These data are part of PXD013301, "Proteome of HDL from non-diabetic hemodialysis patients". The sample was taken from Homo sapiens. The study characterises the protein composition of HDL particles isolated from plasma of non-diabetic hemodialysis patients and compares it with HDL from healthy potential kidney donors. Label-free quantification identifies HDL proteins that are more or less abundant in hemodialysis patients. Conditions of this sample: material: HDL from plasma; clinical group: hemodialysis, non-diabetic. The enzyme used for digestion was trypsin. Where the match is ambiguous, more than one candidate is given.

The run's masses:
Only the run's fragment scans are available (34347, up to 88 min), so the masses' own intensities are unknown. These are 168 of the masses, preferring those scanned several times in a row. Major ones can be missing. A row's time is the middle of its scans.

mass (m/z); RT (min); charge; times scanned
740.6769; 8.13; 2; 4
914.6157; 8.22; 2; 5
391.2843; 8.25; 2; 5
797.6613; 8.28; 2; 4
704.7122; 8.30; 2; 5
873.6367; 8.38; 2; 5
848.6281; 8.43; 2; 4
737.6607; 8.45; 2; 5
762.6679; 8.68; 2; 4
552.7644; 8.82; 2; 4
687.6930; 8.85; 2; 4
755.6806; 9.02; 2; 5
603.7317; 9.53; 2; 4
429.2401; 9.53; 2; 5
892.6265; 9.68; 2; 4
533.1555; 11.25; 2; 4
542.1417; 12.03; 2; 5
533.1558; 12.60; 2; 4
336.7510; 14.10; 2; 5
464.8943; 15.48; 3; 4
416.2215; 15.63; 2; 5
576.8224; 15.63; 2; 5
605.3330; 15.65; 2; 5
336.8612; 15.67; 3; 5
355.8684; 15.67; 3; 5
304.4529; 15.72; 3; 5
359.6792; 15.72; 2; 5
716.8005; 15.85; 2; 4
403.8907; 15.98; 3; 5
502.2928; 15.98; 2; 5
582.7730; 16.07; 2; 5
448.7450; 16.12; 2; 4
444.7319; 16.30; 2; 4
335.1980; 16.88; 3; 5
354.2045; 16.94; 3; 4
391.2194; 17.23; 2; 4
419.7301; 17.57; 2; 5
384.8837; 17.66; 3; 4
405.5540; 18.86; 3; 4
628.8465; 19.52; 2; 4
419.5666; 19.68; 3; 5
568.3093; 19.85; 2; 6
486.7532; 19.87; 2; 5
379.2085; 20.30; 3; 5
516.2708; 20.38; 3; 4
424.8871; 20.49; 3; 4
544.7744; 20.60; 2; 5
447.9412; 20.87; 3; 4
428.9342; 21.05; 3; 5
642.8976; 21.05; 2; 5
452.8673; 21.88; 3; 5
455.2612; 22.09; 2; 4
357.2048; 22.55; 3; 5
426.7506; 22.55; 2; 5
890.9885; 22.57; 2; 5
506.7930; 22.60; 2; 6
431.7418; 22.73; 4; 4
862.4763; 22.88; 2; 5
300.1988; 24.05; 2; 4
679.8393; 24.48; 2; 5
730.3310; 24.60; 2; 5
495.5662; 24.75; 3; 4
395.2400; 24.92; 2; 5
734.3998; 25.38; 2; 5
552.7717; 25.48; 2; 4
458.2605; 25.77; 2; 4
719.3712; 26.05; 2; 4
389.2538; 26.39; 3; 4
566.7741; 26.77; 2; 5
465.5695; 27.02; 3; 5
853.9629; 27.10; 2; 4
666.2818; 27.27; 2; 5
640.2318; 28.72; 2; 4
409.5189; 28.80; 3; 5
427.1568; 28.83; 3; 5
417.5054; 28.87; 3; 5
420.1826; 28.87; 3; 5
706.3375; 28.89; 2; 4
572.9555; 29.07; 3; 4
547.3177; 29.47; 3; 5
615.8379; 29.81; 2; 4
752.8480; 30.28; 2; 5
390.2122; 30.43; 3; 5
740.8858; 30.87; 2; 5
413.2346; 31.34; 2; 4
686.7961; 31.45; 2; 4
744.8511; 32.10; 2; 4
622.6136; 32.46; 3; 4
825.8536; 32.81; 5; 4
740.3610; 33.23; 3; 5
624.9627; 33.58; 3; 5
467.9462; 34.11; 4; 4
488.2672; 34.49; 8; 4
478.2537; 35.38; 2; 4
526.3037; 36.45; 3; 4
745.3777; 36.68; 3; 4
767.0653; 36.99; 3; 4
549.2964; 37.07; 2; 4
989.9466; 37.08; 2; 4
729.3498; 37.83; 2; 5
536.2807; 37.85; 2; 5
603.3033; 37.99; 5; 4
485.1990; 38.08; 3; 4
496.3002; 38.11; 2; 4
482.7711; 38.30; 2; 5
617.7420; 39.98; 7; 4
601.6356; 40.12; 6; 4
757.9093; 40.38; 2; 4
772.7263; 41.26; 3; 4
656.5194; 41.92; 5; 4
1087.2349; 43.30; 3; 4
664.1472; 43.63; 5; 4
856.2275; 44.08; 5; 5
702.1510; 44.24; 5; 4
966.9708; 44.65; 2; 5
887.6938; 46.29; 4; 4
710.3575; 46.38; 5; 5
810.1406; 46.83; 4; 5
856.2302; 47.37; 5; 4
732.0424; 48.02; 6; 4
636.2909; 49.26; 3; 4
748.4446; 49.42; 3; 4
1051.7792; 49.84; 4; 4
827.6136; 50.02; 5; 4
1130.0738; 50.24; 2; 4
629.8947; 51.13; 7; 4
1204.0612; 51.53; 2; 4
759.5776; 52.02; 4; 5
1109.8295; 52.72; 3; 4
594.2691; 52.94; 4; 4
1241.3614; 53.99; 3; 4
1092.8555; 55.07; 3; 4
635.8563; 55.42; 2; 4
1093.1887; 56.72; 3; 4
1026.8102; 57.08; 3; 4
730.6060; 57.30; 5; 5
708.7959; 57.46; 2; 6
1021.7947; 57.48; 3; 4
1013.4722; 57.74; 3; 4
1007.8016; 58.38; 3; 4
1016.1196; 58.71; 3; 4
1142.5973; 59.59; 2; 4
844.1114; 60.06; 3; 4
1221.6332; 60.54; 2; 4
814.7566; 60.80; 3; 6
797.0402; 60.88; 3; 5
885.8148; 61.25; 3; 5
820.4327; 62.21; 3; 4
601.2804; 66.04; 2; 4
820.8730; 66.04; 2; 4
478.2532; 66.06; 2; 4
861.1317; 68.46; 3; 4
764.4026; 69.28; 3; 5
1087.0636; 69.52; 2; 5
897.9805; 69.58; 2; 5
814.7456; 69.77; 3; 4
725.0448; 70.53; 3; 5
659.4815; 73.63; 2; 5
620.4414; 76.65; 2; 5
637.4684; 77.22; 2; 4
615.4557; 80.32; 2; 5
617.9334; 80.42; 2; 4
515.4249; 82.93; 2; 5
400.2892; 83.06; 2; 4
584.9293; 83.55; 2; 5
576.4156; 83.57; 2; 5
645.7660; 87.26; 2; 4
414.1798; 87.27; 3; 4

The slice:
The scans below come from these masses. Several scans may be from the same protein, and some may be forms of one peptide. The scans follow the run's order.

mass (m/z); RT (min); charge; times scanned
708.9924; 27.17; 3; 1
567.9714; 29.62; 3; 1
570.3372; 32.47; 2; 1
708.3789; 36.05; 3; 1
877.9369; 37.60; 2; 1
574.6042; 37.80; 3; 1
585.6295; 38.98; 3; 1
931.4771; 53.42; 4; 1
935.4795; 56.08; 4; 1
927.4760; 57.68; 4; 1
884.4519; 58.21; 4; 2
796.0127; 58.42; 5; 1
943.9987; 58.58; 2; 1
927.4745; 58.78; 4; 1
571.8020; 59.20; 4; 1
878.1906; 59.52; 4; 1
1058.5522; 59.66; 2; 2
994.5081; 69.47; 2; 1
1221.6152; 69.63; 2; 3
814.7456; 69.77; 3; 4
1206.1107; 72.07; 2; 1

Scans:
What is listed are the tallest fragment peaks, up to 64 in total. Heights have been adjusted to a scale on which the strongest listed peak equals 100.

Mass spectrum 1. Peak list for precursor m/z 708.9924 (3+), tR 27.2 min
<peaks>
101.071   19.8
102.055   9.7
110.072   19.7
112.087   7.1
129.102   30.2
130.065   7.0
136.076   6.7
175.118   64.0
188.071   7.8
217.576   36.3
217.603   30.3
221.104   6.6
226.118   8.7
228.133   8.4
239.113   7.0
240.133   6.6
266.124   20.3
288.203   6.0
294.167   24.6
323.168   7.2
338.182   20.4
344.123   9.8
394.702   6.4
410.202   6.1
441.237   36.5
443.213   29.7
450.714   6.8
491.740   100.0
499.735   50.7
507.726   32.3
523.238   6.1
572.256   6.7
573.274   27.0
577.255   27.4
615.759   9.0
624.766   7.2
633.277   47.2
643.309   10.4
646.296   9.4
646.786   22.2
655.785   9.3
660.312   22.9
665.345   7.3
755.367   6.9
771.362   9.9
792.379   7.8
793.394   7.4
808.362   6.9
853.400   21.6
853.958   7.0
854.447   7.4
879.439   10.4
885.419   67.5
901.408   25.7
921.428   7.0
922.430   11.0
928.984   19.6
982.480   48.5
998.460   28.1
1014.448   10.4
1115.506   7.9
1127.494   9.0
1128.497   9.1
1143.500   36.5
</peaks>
Putative peptide: EAQKWNQPWLEFDM(+15.99)MR
Match confidence: tentative, 50%
Also possible: EAQKWNQPWLEFDMM(+15.99)R - speculative, 35%; anything else - speculative, 15%
Same sequence; the site is what is uncertain.
From: Large ribosomal subunit protein bL19m (MRPL19, P49406)
What each peak is for the leading candidate:
| m/z | ion |
|---|---|
| 101.071 | imm Q |
| 102.055 | a1 |
| 112.087 | imm R-NH3 |
| 175.118 | y1 |
| 443.213 | b7^2+ |
| 491.740 | b8^2+ |
| 572.256 | y8^2+ |
| 885.419 | b7 |
| 901.408 | b14-H2O^2+ |
| 982.480 | b8 |
| 998.460 | y15^2+ |
| 1143.500 | y8 |

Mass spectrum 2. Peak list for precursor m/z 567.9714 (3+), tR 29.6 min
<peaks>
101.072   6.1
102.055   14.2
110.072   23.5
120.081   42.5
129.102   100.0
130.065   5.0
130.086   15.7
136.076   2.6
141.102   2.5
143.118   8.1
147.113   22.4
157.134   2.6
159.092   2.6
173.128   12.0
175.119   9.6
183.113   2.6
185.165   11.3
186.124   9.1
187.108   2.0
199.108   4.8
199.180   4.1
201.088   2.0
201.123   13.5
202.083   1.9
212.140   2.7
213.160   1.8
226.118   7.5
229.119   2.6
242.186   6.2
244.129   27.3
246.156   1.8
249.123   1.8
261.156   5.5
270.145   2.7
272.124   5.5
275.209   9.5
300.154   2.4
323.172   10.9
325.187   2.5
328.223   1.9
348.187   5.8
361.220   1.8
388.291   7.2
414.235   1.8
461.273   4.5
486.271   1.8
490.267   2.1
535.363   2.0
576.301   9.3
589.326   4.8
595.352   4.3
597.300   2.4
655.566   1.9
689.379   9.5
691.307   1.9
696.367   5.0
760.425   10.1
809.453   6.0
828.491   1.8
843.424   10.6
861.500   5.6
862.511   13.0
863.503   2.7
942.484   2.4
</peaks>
Putative peptide: LKGDIDSNVAIDLSNK
Match confidence: firm, 99%
From: Platelet-activating factor acetylhydrolase (PLA2G7, Q13093)
What each peak is:
| m/z | ion |
|---|---|
| 129.102 | y1-H2O |
| 130.086 | y1-NH3 |
| 141.102 | b3-H2O^2+ |
| 147.113 | y1 |
| 199.108 | b4-NH3^2+ |
| 242.186 | b2 |
| 244.129 | y2-NH3 |
| 261.156 | y2 |
| 300.154 | int. AID |
| 348.187 | y3 |
| 414.235 | b4 |
| 461.273 | y4 |
| 576.301 | y5 |
| 689.379 | y6 |
| 760.425 | y7 |
| 843.424 | b8 |
| 942.484 | b9 |

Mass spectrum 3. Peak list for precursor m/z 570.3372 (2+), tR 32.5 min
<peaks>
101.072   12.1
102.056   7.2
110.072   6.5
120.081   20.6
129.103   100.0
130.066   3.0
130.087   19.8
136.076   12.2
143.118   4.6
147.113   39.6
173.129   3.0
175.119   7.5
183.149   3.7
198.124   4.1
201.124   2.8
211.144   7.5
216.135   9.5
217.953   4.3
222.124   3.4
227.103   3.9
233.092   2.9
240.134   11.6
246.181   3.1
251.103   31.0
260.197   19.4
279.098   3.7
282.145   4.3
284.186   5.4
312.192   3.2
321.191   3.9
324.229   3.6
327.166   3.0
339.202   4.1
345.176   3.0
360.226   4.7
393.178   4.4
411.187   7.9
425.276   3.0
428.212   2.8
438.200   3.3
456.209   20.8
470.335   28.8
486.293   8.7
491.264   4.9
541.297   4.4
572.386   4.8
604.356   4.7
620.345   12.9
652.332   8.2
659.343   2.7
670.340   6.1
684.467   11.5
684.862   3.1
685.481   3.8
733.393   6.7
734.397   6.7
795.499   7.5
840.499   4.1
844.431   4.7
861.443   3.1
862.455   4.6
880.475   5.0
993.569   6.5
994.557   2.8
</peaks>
Putative peptide: SKEQ(-17.03)LTPLIK
Match confidence: good, 90%
From: Apolipoprotein A-II (APOA2, P02652)
What each peak is:
| m/z | ion |
|---|---|
| 102.056 | imm E |
| 129.103 | y1-H2O |
| 130.087 | y1-NH3 |
| 147.113 | y1 |
| 198.124 | b2-H2O |
| 216.135 | b2 |
| 260.197 | y2 |
| 312.192 | int. LTP |
| 324.229 | int. PLI |
| 327.166 | b3-H2O |
| 345.176 | b3 |
| 425.276 | int. LTPL |
| 428.212 | a4 |
| 438.200 | b4-H2O |
| 456.209 | b4 |
| 470.335 | y4 |
| 652.332 | b6-H2O |
| 670.340 | b6 |
| 684.467 | y6 |
| 795.499 | y7 |
| 880.475 | b8 |
| 993.569 | b9 |

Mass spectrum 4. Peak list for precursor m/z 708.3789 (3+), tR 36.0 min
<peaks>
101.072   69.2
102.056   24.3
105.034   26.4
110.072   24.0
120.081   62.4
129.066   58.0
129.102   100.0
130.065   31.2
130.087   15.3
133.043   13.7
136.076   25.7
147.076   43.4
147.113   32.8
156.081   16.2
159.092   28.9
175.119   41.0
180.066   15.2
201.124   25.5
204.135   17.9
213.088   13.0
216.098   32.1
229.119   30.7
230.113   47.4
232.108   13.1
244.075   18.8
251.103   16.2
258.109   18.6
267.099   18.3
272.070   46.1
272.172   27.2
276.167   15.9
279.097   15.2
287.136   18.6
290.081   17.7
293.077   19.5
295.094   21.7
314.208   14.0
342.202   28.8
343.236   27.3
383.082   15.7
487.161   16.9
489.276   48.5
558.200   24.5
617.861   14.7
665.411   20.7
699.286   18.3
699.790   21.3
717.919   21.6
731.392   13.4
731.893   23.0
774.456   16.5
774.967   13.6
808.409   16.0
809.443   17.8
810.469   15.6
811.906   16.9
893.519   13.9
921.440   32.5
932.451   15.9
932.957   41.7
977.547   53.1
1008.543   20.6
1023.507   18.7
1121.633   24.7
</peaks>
Putative peptide: EC(+57.02)SQALSLILDIDHGKPVK
Match confidence: firm, 99%
From: Platelet-activating factor acetylhydrolase (PLA2G7, Q13093)
What each peak is:
| m/z | ion |
|---|---|
| 101.072 | imm Q |
| 102.056 | a1 |
| 110.072 | imm H |
| 129.102 | y1-H2O |
| 130.087 | y1-NH3 |
| 133.043 | imm C(cam) |
| 147.113 | y1 |
| 272.070 | b2-H2O |
| 287.136 | int. SQA |
| 290.081 | b2 |
| 314.208 | int. LSL |
| 342.202 | int. ILD |
| 343.236 | y3 |
| 487.161 | b4-H2O |
| 558.200 | b5-H2O |
| 617.861 | y11^2+ |
| 665.411 | y6 |
| 717.919 | y13^2+ |
| 774.456 | y14^2+ |
| 893.519 | y8 |
| 1008.543 | y9 |
| 1121.633 | y10 |

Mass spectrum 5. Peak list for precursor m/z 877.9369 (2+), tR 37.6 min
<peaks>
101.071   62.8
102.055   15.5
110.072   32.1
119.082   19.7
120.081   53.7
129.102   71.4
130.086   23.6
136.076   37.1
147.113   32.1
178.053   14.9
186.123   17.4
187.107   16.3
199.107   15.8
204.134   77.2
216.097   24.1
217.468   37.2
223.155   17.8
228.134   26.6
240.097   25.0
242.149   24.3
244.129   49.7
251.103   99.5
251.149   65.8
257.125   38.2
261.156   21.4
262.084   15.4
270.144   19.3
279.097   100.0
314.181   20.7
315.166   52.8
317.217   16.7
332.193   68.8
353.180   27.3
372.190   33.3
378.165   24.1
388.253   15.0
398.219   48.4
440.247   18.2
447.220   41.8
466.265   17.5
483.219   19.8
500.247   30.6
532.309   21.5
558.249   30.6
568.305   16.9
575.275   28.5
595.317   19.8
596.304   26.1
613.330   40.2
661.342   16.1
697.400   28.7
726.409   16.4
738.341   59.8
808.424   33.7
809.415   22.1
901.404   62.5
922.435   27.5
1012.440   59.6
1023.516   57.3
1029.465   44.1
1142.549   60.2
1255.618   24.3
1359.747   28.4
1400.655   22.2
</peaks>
Putative peptide: SGVQQLIQYYQDQK(+57.02)
Match confidence: fair, 70%
Also possible: anything else - speculative, 30%
From: Apolipoprotein F (APOF, Q13790), if the peptide is right
What each peak is:
| m/z | ion |
|---|---|
| 101.071 | imm Q |
| 136.076 | imm Y |
| 186.123 | y1-H2O |
| 187.107 | y1-NH3 |
| 204.134 | y1 |
| 228.134 | int. VQ |
| 242.149 | int. QL |
| 244.129 | b3 |
| 257.125 | int. QQ |
| 314.181 | y2-H2O |
| 315.166 | y2-NH3 |
| 332.193 | y2 |
| 372.190 | b4 |
| 447.220 | y3 |
| 483.219 | b5-NH3 |
| 500.247 | b5 |
| 558.249 | y4-NH3 |
| 575.275 | y4 |
| 595.317 | b6-H2O |
| 596.304 | b6-NH3 |
| 613.330 | b6 |
| 726.409 | b7 |
| 738.341 | y5 |
| 901.404 | y6 |
| 1012.440 | y7-NH3 |
| 1029.465 | y7 |
| 1142.549 | y8 |

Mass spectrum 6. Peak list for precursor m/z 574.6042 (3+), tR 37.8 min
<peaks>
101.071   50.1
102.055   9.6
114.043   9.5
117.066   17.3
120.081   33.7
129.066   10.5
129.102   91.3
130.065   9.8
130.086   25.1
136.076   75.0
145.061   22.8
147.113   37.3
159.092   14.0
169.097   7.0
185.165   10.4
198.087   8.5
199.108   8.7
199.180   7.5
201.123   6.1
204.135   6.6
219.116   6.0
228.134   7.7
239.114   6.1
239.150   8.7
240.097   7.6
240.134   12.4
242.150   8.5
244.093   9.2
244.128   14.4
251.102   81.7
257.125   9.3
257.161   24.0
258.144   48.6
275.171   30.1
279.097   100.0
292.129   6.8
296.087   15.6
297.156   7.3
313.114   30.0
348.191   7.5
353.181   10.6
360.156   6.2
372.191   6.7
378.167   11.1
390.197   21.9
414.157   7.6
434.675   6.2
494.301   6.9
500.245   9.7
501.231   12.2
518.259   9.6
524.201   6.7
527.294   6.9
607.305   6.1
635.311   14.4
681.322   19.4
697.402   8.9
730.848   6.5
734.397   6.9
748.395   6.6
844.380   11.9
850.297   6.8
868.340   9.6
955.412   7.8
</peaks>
Putative peptide: unassigned

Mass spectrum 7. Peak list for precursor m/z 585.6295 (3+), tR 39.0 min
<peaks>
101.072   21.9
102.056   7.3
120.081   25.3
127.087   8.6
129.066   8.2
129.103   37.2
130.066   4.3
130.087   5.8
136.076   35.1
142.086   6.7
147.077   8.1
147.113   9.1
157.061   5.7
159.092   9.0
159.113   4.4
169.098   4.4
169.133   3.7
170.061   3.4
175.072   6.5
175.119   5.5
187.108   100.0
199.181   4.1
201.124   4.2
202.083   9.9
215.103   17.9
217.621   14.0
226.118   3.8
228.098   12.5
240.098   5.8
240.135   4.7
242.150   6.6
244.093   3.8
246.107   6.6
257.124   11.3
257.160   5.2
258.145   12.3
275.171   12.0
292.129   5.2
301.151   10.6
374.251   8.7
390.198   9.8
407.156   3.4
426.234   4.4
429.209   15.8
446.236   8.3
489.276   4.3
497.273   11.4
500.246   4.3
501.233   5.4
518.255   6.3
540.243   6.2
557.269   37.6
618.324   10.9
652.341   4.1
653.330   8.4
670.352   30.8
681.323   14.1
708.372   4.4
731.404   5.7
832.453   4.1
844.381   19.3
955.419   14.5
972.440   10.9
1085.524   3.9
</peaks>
Putative peptide: (+57.02)-SGVQQLIQYYQDQK
Match confidence: fair, 70%
Also possible: anything else - speculative, 30%
From: Apolipoprotein F (APOF, Q13790), if the peptide is right
What each peak is:
| m/z | ion |
|---|---|
| 101.072 | imm Q |
| 129.103 | y1-H2O |
| 130.087 | y1-NH3 |
| 136.076 | imm Y |
| 147.113 | y1 |
| 202.083 | b2 |
| 257.160 | y2-H2O |
| 258.145 | y2-NH3 |
| 275.171 | y2 |
| 301.151 | b3 |
| 390.198 | y3 |
| 407.156 | int. YQD |
| 429.209 | b4 |
| 500.246 | y4-H2O |
| 501.233 | y4-NH3 |
| 518.255 | y4 |
| 540.243 | b5-NH3 |
| 557.269 | b5 |
| 652.341 | b6-H2O |
| 653.330 | b6-NH3 |
| 670.352 | b6 |
| 681.323 | y5 |
| 844.381 | y6 |
| 955.419 | y7-NH3 |
| 972.440 | y7 |
| 1085.524 | y8 |

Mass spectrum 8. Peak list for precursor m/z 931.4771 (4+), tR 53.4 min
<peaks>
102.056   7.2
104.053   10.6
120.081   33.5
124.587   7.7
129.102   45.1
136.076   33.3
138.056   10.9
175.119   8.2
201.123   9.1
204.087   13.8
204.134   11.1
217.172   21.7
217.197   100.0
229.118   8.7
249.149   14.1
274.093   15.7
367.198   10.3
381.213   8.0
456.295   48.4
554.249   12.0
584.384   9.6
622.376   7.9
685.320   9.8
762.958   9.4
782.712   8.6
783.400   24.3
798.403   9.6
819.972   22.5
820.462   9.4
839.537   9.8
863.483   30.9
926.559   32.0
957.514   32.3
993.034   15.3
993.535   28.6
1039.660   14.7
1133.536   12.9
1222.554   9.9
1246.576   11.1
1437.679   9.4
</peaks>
Putative peptide: GRDGAIDLGYDLLM(+15.99)TMAGMSGGPM(+15.99)GLAISAALKPALR
Match confidence: fair, 65%
Also possible: GRDGAIDLGYDLLMTM(+15.99)AGMSGGPM(+15.99)GLAISAALKPALR - speculative, 25%
Same sequence; the site is what is uncertain.
From: Apolipoprotein F (APOF, Q13790)
What each peak is for the leading candidate:
| m/z | ion |
|---|---|
| 104.053 | imm M |
| 136.076 | imm Y |
| 175.119 | y1 |
| 456.295 | y4 |
| 584.384 | y5 |
| 685.320 | b7 |
| 762.958 | y15^2+ |
| 798.403 | b8 |
| 819.972 | y17^2+ |
| 839.537 | y8 |
| 863.483 | y18^2+ |
| 957.514 | y20^2+ |
| 993.034 | y21^2+ |
| 993.535 | y21^2+ iso1 |
| 1039.660 | y10 |
| 1133.536 | b11 |

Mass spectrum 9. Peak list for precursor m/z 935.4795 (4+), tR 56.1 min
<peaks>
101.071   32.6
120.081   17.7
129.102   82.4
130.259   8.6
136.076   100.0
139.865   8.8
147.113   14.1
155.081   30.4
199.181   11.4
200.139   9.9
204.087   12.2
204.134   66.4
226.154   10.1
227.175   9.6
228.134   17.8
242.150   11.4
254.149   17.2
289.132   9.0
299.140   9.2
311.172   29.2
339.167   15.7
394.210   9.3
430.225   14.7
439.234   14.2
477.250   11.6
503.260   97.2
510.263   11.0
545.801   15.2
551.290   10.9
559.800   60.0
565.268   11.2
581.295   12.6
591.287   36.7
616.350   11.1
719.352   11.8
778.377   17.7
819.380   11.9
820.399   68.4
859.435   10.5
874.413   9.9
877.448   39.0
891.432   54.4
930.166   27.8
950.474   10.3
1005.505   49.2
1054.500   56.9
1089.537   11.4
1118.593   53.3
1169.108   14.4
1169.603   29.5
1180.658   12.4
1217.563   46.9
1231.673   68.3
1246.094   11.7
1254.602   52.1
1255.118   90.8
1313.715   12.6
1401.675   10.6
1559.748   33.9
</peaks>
Putative peptide: EQAVHNVVQLLPGVGTFYNLGTALYYATQNC(+57.02)LGK
Match confidence: firm, 99%
From: Apolipoprotein F (APOF, Q13790)
What each peak is:
| m/z | ion |
|---|---|
| 101.071 | imm Q |
| 120.081 | imm F |
| 129.102 | y1-H2O |
| 136.076 | imm Y |
| 147.113 | y1 |
| 155.081 | int. PG |
| 199.181 | int. LL-CO |
| 200.139 | int. VQ-CO |
| 204.134 | y2 |
| 227.175 | int. LL |
| 228.134 | int. VQ |
| 242.150 | int. QL |
| 254.149 | int. PGV |
| 311.172 | int. PGVG |
| 430.225 | b8-H2O^2+ |
| 439.234 | b8^2+ |
| 477.250 | y4 |
| 503.260 | b9^2+ |
| 551.290 | b10-NH3^2+ |
| 559.800 | b10^2+ |
| 565.268 | b5 |
| 591.287 | y5 |
| 616.350 | b11^2+ |
| 719.352 | y6 |
| 778.377 | b7 |
| 820.399 | y7 |
| 859.435 | b8-H2O |
| 874.413 | y8-NH3 |
| 877.448 | b8 |
| 891.432 | y8 |
| 1005.505 | b9 |
| 1054.500 | y9 |
| 1118.593 | b10 |
| 1169.603 | b22^2+ |
| 1217.563 | y10 |
| 1231.673 | b11 |
| 1246.094 | y23-NH3^2+ |
| 1254.602 | y23^2+ |
| 1401.675 | y12 |
| 1559.748 | y14 |

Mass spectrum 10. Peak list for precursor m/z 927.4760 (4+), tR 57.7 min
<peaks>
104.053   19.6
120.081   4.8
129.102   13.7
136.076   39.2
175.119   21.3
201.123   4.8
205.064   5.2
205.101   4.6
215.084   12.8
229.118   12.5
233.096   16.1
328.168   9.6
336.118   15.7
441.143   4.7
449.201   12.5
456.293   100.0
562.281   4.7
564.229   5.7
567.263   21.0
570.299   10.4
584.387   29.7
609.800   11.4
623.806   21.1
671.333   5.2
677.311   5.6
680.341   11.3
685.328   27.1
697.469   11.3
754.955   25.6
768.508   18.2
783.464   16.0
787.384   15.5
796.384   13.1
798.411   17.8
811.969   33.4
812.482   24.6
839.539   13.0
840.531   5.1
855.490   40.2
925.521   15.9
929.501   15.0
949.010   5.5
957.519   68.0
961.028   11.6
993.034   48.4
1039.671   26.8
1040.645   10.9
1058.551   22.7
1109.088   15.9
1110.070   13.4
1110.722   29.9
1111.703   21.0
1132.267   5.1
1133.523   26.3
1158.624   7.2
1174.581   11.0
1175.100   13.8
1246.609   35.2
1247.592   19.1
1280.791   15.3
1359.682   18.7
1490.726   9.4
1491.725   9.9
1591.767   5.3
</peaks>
Putative peptide: GRDGAIDLGYDLLMTMAGM(+15.99)SGGPMGLAISAALKPALR
Match confidence: firm, 98%
From: Apolipoprotein F (APOF, Q13790)
What each peak is:
| m/z | ion |
|---|---|
| 104.053 | imm M |
| 136.076 | imm Y |
| 175.119 | y1 |
| 201.123 | int. IS |
| 205.064 | int. GM(+15.99) |
| 205.101 | int. MT-CO |
| 215.084 | int. MT-H2O |
| 229.118 | int. ID |
| 233.096 | int. MT |
| 336.118 | int. GYD |
| 449.201 | int. DLGY |
| 456.293 | y4 |
| 567.263 | b11^2+ |
| 570.299 | b6 |
| 584.387 | y5 |
| 623.806 | b12^2+ |
| 671.333 | b13-H2O^2+ |
| 680.341 | b13^2+ |
| 685.328 | b7 |
| 697.469 | y6 |
| 754.955 | y15^2+ |
| 768.508 | y7 |
| 783.464 | y16^2+ |
| 787.384 | b15-H2O^2+ |
| 796.384 | b15^2+ |
| 798.411 | b8 |
| 811.969 | y17^2+ |
| 839.539 | y8 |
| 855.490 | y18^2+ |
| 925.521 | y20-CH4SO^2+ |
| 949.010 | y20-NH3^2+ |
| 957.519 | y20^2+ |
| 993.034 | y21^2+ |
| 1039.671 | y10 |
| 1058.551 | y22^2+ |
| 1109.088 | y23^2+ |
| 1133.523 | b11 |
| 1174.581 | y24^2+ |
| 1246.609 | b12 |
| 1280.791 | y13 |
| 1359.682 | b13 |
| 1490.726 | b14 |
| 1491.725 | b14 iso1 |
| 1591.767 | b15 |

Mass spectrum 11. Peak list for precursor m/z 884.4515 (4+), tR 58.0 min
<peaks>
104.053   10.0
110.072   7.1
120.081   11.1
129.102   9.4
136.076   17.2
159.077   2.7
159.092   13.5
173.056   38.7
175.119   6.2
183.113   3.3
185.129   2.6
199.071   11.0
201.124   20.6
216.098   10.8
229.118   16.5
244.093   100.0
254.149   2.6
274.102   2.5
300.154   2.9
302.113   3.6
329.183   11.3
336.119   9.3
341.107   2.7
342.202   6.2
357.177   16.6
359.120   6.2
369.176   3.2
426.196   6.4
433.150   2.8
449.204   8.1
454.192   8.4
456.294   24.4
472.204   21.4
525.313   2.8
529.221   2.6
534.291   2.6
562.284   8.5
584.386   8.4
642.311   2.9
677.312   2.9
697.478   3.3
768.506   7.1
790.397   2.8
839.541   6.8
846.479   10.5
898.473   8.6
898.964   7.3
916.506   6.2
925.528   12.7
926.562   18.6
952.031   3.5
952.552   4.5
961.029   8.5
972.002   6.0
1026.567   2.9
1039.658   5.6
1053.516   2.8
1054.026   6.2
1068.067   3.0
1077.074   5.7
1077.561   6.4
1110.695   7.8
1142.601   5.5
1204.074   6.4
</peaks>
Putative peptide: unassigned

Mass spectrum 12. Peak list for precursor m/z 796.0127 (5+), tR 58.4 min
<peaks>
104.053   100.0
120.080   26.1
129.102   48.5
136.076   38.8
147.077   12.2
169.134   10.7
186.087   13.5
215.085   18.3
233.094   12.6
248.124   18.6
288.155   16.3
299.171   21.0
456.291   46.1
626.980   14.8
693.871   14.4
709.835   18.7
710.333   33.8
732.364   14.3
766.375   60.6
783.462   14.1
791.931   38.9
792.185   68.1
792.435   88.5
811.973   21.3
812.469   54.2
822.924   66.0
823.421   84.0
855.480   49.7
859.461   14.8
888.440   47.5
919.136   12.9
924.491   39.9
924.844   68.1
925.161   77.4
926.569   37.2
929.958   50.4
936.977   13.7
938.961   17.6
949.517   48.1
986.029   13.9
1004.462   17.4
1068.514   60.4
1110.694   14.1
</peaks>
Compared with scan 10, this peptide measures about 269.15 Da heavier. Shared peaks include scan 10's y4, y16^2+, y17^2+ and y18^2+.
Putative peptide: ERGRDGAIDLGYDLLMTMAGMSGGPMGLAISAALKPALR
Match confidence: good, 90%
From: Apolipoprotein F (APOF, Q13790)
What each peak is:
| m/z | ion |
|---|---|
| 104.053 | imm M |
| 136.076 | imm Y |
| 215.085 | int. MT-H2O |
| 233.094 | int. MT |
| 248.124 | b7^3+ |
| 456.291 | y4 |
| 709.835 | b13^2+ |
| 766.375 | b14^2+ |
| 783.462 | y16^2+ |
| 811.973 | y17^2+ |
| 822.924 | b15^2+ |
| 823.421 | b15^2+ iso1 |
| 855.480 | y18^2+ |
| 888.440 | b16^2+ |
| 926.569 | y9 |
| 929.958 | b17-H2O^2+ |
| 938.961 | b17^2+ |
| 949.517 | y20^2+ |
| 1068.514 | b20^2+ |
| 1110.694 | y11 |

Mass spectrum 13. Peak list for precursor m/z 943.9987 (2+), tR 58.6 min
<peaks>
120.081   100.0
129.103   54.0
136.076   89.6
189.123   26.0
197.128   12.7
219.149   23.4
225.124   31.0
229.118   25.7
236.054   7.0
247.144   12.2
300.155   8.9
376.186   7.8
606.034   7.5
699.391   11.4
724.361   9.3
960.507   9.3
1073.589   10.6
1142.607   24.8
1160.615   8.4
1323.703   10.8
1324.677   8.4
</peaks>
Putative peptide: KAGTELVNFLSYFVELG
Match confidence: good, 90%
From: Apolipoprotein A-II (APOA2, P02652)
What each peak is:
| m/z | ion |
|---|---|
| 120.081 | imm F |
| 136.076 | imm Y |
| 189.123 | y2 |
| 219.149 | int. FV-CO |
| 229.118 | int. VE |
| 247.144 | int. FV |
| 300.155 | y3-H2O |
| 376.186 | int. FVE |
| 699.391 | b7 |
| 960.507 | b9 |
| 1073.589 | b10 |
| 1142.607 | b11-H2O |
| 1160.615 | b11 |
| 1323.703 | b12 |

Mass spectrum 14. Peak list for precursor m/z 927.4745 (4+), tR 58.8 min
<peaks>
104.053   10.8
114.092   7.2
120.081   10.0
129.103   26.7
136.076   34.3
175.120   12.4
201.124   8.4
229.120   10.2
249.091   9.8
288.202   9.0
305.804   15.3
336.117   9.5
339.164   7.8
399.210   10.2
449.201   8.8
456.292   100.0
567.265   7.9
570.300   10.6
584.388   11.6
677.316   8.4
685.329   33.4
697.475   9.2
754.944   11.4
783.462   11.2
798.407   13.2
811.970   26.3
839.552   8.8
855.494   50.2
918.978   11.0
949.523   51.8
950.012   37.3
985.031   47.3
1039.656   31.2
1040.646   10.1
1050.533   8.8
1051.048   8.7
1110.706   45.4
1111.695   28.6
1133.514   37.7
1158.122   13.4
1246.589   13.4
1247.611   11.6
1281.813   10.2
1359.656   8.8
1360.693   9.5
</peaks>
The same precursor as scan 10. A modification may sit on another residue here, which would move the fragments between the two sites. Shared peaks include scan 10's y5, y6, y8, y10, y15^2+, y16^2+, y17^2+ and y18^2+.
Putative peptide: GRDGAIDLGYDLLM(+15.99)TMAGMSGGPMGLAISAALKPALR
Match confidence: fair, 65%
Also possible: GRDGAIDLGYDLLMTM(+15.99)AGMSGGPMGLAISAALKPALR - speculative, 30%
Same sequence; the site is what is uncertain.
From: Apolipoprotein F (APOF, Q13790)
What each peak is for the leading candidate:
| m/z | ion |
|---|---|
| 104.053 | imm M |
| 136.076 | imm Y |
| 175.120 | y1 |
| 201.124 | int. IS |
| 229.120 | int. ID |
| 249.091 | int. M(+15.99)T |
| 288.202 | y2 |
| 336.117 | int. GYD |
| 449.201 | int. DLGY |
| 456.292 | y4 |
| 567.265 | b11^2+ |
| 570.300 | b6 |
| 584.388 | y5 |
| 685.329 | b7 |
| 697.475 | y6 |
| 754.944 | y15^2+ |
| 783.462 | y16^2+ |
| 798.407 | b8 |
| 811.970 | y17^2+ |
| 839.552 | y8 |
| 855.494 | y18^2+ |
| 949.523 | y20^2+ |
| 985.031 | y21^2+ |
| 1039.656 | y10 |
| 1110.706 | y11 |
| 1133.514 | b11 |
| 1246.589 | b12 |

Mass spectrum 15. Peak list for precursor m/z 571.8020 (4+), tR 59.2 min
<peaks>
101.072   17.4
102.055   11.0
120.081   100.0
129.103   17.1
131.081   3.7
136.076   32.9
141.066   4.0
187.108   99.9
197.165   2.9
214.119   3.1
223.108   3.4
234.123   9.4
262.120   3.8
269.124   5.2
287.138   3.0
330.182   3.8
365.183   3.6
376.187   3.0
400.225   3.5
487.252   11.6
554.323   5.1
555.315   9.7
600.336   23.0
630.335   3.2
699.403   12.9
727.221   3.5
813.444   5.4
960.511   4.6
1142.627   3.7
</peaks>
Putative peptide: KAGTELVNFLSYFVELGTQPA
Match confidence: good, 90%
From: Apolipoprotein A-II (APOA2, P02652)
What each peak is:
| m/z | ion |
|---|---|
| 101.072 | imm Q |
| 102.055 | imm E |
| 120.081 | imm F |
| 136.076 | imm Y |
| 187.108 | y2 |
| 214.119 | int. VN |
| 234.123 | int. NF-CO |
| 262.120 | int. NF |
| 269.124 | int. GTQ-H2O |
| 287.138 | int. GTQ |
| 376.187 | int. FVE |
| 487.252 | b5 |
| 600.336 | b6 |
| 699.403 | b7 |
| 813.444 | b8 |
| 960.511 | b9 |
| 1142.627 | b11-H2O |

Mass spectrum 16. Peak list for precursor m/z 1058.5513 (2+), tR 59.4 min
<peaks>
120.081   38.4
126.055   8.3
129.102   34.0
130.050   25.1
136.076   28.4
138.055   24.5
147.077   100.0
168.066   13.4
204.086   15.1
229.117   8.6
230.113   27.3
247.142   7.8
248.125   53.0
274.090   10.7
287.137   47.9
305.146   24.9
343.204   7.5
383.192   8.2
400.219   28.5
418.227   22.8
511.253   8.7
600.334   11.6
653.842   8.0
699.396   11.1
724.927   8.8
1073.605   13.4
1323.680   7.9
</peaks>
Compared with scan 13, the neutral mass is about 229.11 Da heavier. Shared peaks include that scan's b7, b10 and b12. Moved by the same mass: that scan's y2 to 418.227 (y4 here).
Putative peptide: KAGTELVNFLSYFVELGTQ
Match confidence: good, 90%
From: Apolipoprotein A-II (APOA2, P02652)
What each peak is:
| m/z | ion |
|---|---|
| 120.081 | imm F |
| 130.050 | y1-NH3 |
| 136.076 | imm Y |
| 147.077 | y1 |
| 229.117 | int. VE |
| 230.113 | y2-H2O |
| 247.142 | int. FV |
| 248.125 | y2 |
| 287.137 | y3-H2O |
| 305.146 | y3 |
| 400.219 | y4-H2O |
| 418.227 | y4 |
| 511.253 | int. FLSY |
| 600.334 | b6 |
| 653.842 | b12-NH3^2+ |
| 699.396 | b7 |
| 1073.605 | b10 |
| 1323.680 | b12 |

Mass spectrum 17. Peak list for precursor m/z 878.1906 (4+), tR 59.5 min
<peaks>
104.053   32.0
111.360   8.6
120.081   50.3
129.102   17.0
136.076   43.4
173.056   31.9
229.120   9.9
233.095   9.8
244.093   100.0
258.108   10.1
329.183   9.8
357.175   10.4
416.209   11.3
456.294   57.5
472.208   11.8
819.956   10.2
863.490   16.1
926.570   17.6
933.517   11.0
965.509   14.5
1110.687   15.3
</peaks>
Compared with scan 12, the neutral mass is about 466.29 Da lighter. Recurring here: scan 12's y4, y9 and y11.
Putative peptide: DGAIDLGYDLLMTMAGM(+15.99)SGGPM(+15.99)GLAISAALKPALR
Match confidence: fair, 70%
Also possible: DGAIDLGYDLLMTM(+15.99)AGMSGGPM(+15.99)GLAISAALKPALR - speculative, 10%; DGAIDLGYDLLM(+15.99)TMAGMSGGPM(+15.99)GLAISAALKPALR - speculative, 10%
Same sequence; the site is what is uncertain.
From: Apolipoprotein F (APOF, Q13790)
What each peak is for the leading candidate:
| m/z | ion |
|---|---|
| 104.053 | imm M |
| 136.076 | imm Y |
| 173.056 | b2 |
| 233.095 | int. MT |
| 244.093 | b3 |
| 329.183 | a4 |
| 357.175 | b4 |
| 456.294 | y4 |
| 472.208 | b5 |
| 819.956 | y17^2+ |
| 863.490 | y18^2+ |
| 926.570 | y9 |
| 933.517 | y20-CH4SO^2+ |
| 965.509 | y20^2+ |
| 1110.687 | y11 |

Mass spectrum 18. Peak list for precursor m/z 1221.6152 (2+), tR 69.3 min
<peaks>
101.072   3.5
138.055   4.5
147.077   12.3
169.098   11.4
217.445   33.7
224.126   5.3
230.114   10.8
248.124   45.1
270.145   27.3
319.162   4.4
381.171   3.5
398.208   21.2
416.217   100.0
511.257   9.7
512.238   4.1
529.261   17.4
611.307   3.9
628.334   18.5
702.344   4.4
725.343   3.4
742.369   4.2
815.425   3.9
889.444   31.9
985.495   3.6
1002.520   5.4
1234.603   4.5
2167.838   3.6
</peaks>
Putative peptide: AGTE(+57.02)LVNFLSYFVELGTQPATQ
Match confidence: tentative, 60%
Also possible: (+57.02)-AGTELVNFLSYFVELGTQPATQ - speculative, 10%; anything else - speculative, 30%
Same sequence; the site is what is uncertain.
From: Apolipoprotein A-II (APOA2, P02652), if the peptide is right
What each peak is for the leading candidate:
| m/z | ion |
|---|---|
| 101.072 | a2 |
| 147.077 | y1 |
| 169.098 | int. PA |
| 230.114 | b3 |
| 248.124 | y2 |
| 270.145 | int. PAT |
| 319.162 | y3 |
| 398.208 | y4-H2O |
| 416.217 | y4 |
| 511.257 | b5-H2O |
| 529.261 | b5 |
| 628.334 | b6 |
| 702.344 | y7 |
| 725.343 | b7-NH3 |
| 742.369 | b7 |
| 815.425 | y8 |
| 889.444 | b8 |
| 985.495 | b9-NH3 |
| 1002.520 | b9 |
| 1234.603 | b11-H2O |

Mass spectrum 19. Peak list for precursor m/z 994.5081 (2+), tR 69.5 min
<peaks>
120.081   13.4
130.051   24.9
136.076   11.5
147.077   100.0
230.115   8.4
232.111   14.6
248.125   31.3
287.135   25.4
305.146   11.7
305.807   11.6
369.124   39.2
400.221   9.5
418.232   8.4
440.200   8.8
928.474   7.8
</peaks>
Compared with scan 16, this peptide measures about 128.09 Da lighter. Shared peaks include that scan's y1, y2, y3 and y4.
Putative peptide: AGTELVNFLSYFVELGTQ
Match confidence: good, 90%
From: Apolipoprotein A-II (APOA2, P02652)
What each peak is:
| m/z | ion |
|---|---|
| 120.081 | imm F |
| 130.051 | y1-NH3 |
| 136.076 | imm Y |
| 147.077 | y1 |
| 230.115 | b3 |
| 248.125 | y2 |
| 287.135 | y3-H2O |
| 305.146 | y3 |
| 400.221 | y4-H2O |
| 418.232 | y4 |
| 928.474 | b9-NH3 |

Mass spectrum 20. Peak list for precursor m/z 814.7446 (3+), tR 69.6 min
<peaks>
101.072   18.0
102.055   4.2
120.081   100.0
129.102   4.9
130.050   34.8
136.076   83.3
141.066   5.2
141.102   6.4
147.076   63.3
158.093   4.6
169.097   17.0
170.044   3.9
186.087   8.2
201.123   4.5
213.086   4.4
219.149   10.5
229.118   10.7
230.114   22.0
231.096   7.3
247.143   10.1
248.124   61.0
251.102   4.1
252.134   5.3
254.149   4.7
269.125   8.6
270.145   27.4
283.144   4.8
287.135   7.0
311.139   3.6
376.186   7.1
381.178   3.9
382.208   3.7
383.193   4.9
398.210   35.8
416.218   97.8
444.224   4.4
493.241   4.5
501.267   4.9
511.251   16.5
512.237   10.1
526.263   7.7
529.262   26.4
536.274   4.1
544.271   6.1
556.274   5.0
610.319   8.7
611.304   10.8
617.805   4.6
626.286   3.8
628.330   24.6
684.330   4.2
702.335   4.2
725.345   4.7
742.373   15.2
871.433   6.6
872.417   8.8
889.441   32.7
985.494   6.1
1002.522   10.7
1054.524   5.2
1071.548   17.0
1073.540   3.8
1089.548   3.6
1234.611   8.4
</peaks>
Putative peptide: unidentified

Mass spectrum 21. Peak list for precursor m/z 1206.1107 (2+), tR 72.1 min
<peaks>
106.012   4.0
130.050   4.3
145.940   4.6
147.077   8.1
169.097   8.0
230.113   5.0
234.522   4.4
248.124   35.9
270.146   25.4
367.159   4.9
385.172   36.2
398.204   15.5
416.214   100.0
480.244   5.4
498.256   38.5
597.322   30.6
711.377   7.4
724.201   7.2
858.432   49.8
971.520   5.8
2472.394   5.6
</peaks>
Putative peptide: (+26.02)-AGTELVNFLSYFVELGTQPATQ
Match confidence: tentative, 40%
Also possible: anything else - tentative, 60%
From: Apolipoprotein A-II (APOA2, P02652), if the peptide is right
What each peak is:
| m/z | ion |
|---|---|
| 130.050 | y1-NH3 |
| 147.077 | y1 |
| 169.097 | int. PA |
| 230.113 | y2-H2O |
| 248.124 | y2 |
| 270.146 | int. PAT |
| 367.159 | b4-H2O |
| 385.172 | b4 |
| 398.204 | y4-H2O |
| 416.214 | y4 |
| 480.244 | b5-H2O |
| 498.256 | b5 |
| 597.322 | b6 |
| 858.432 | b8 |
| 971.520 | b9 |

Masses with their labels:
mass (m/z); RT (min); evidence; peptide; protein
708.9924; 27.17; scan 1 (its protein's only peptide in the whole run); EAQKWNQPWLEFDM(+15.99)MR (site uncertain); MRPL19 (rests on one peptide)
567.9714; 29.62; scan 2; LKGDIDSNVAIDLSNK; PLA2G7
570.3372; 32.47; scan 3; SKEQ(-17.03)LTPLIK; APOA2
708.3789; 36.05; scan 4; EC(+57.02)SQALSLILDIDHGKPVK; PLA2G7
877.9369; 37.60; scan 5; SGVQQLIQYYQDQK(+57.02) (uncertain); APOF, if the peptide is right
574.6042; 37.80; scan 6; unlabelled; -
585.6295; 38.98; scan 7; (+57.02)-SGVQQLIQYYQDQK (uncertain); APOF, if the peptide is right
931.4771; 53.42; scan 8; GRDGAIDLGYDLLM(+15.99)TMAGMSGGPM(+15.99)GLAISAALKPALR (site uncertain); APOF
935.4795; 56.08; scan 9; EQAVHNVVQLLPGVGTFYNLGTALYYATQNC(+57.02)LGK; APOF
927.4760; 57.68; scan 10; GRDGAIDLGYDLLMTMAGM(+15.99)SGGPMGLAISAALKPALR; APOF
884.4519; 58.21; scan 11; unlabelled; -
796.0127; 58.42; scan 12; ERGRDGAIDLGYDLLMTMAGMSGGPMGLAISAALKPALR; APOF
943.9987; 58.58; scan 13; KAGTELVNFLSYFVELG; APOA2
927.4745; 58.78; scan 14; GRDGAIDLGYDLLM(+15.99)TMAGMSGGPMGLAISAALKPALR (site uncertain); APOF
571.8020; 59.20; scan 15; KAGTELVNFLSYFVELGTQPA; APOA2
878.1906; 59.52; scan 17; DGAIDLGYDLLMTMAGM(+15.99)SGGPM(+15.99)GLAISAALKPALR (site uncertain); APOF
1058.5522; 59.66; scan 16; KAGTELVNFLSYFVELGTQ; APOA2
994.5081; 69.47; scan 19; AGTELVNFLSYFVELGTQ; APOA2
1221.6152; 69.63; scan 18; AGTE(+57.02)LVNFLSYFVELGTQPATQ (uncertain); APOA2, if the peptide is right
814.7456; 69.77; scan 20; unlabelled; -
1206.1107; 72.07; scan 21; (+26.02)-AGTELVNFLSYFVELGTQPATQ (only a guess); APOA2, if the peptide is right

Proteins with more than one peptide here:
- Scans 2 and 4: 2 peptides of Platelet-activating factor acetylhydrolase (PLA2G7, Q13093). These scans cover residues 228-246 and 371-386 of its 441 residues.
- Scans 3, 13, 15, 16 and 19: 5 peptides of Apolipoprotein A-II (APOA2, P02652). These scans cover residues 68-98 of its 100 residues. Scans 18 and 21 may belong here too.
- Scans 8, 9, 10, 12, 14 and 17: 4 peptides of Apolipoprotein F (APOF, Q13790). These scans cover residues 176-209 and 212-250 of its 326 residues. Scans 5 and 7 may belong here too.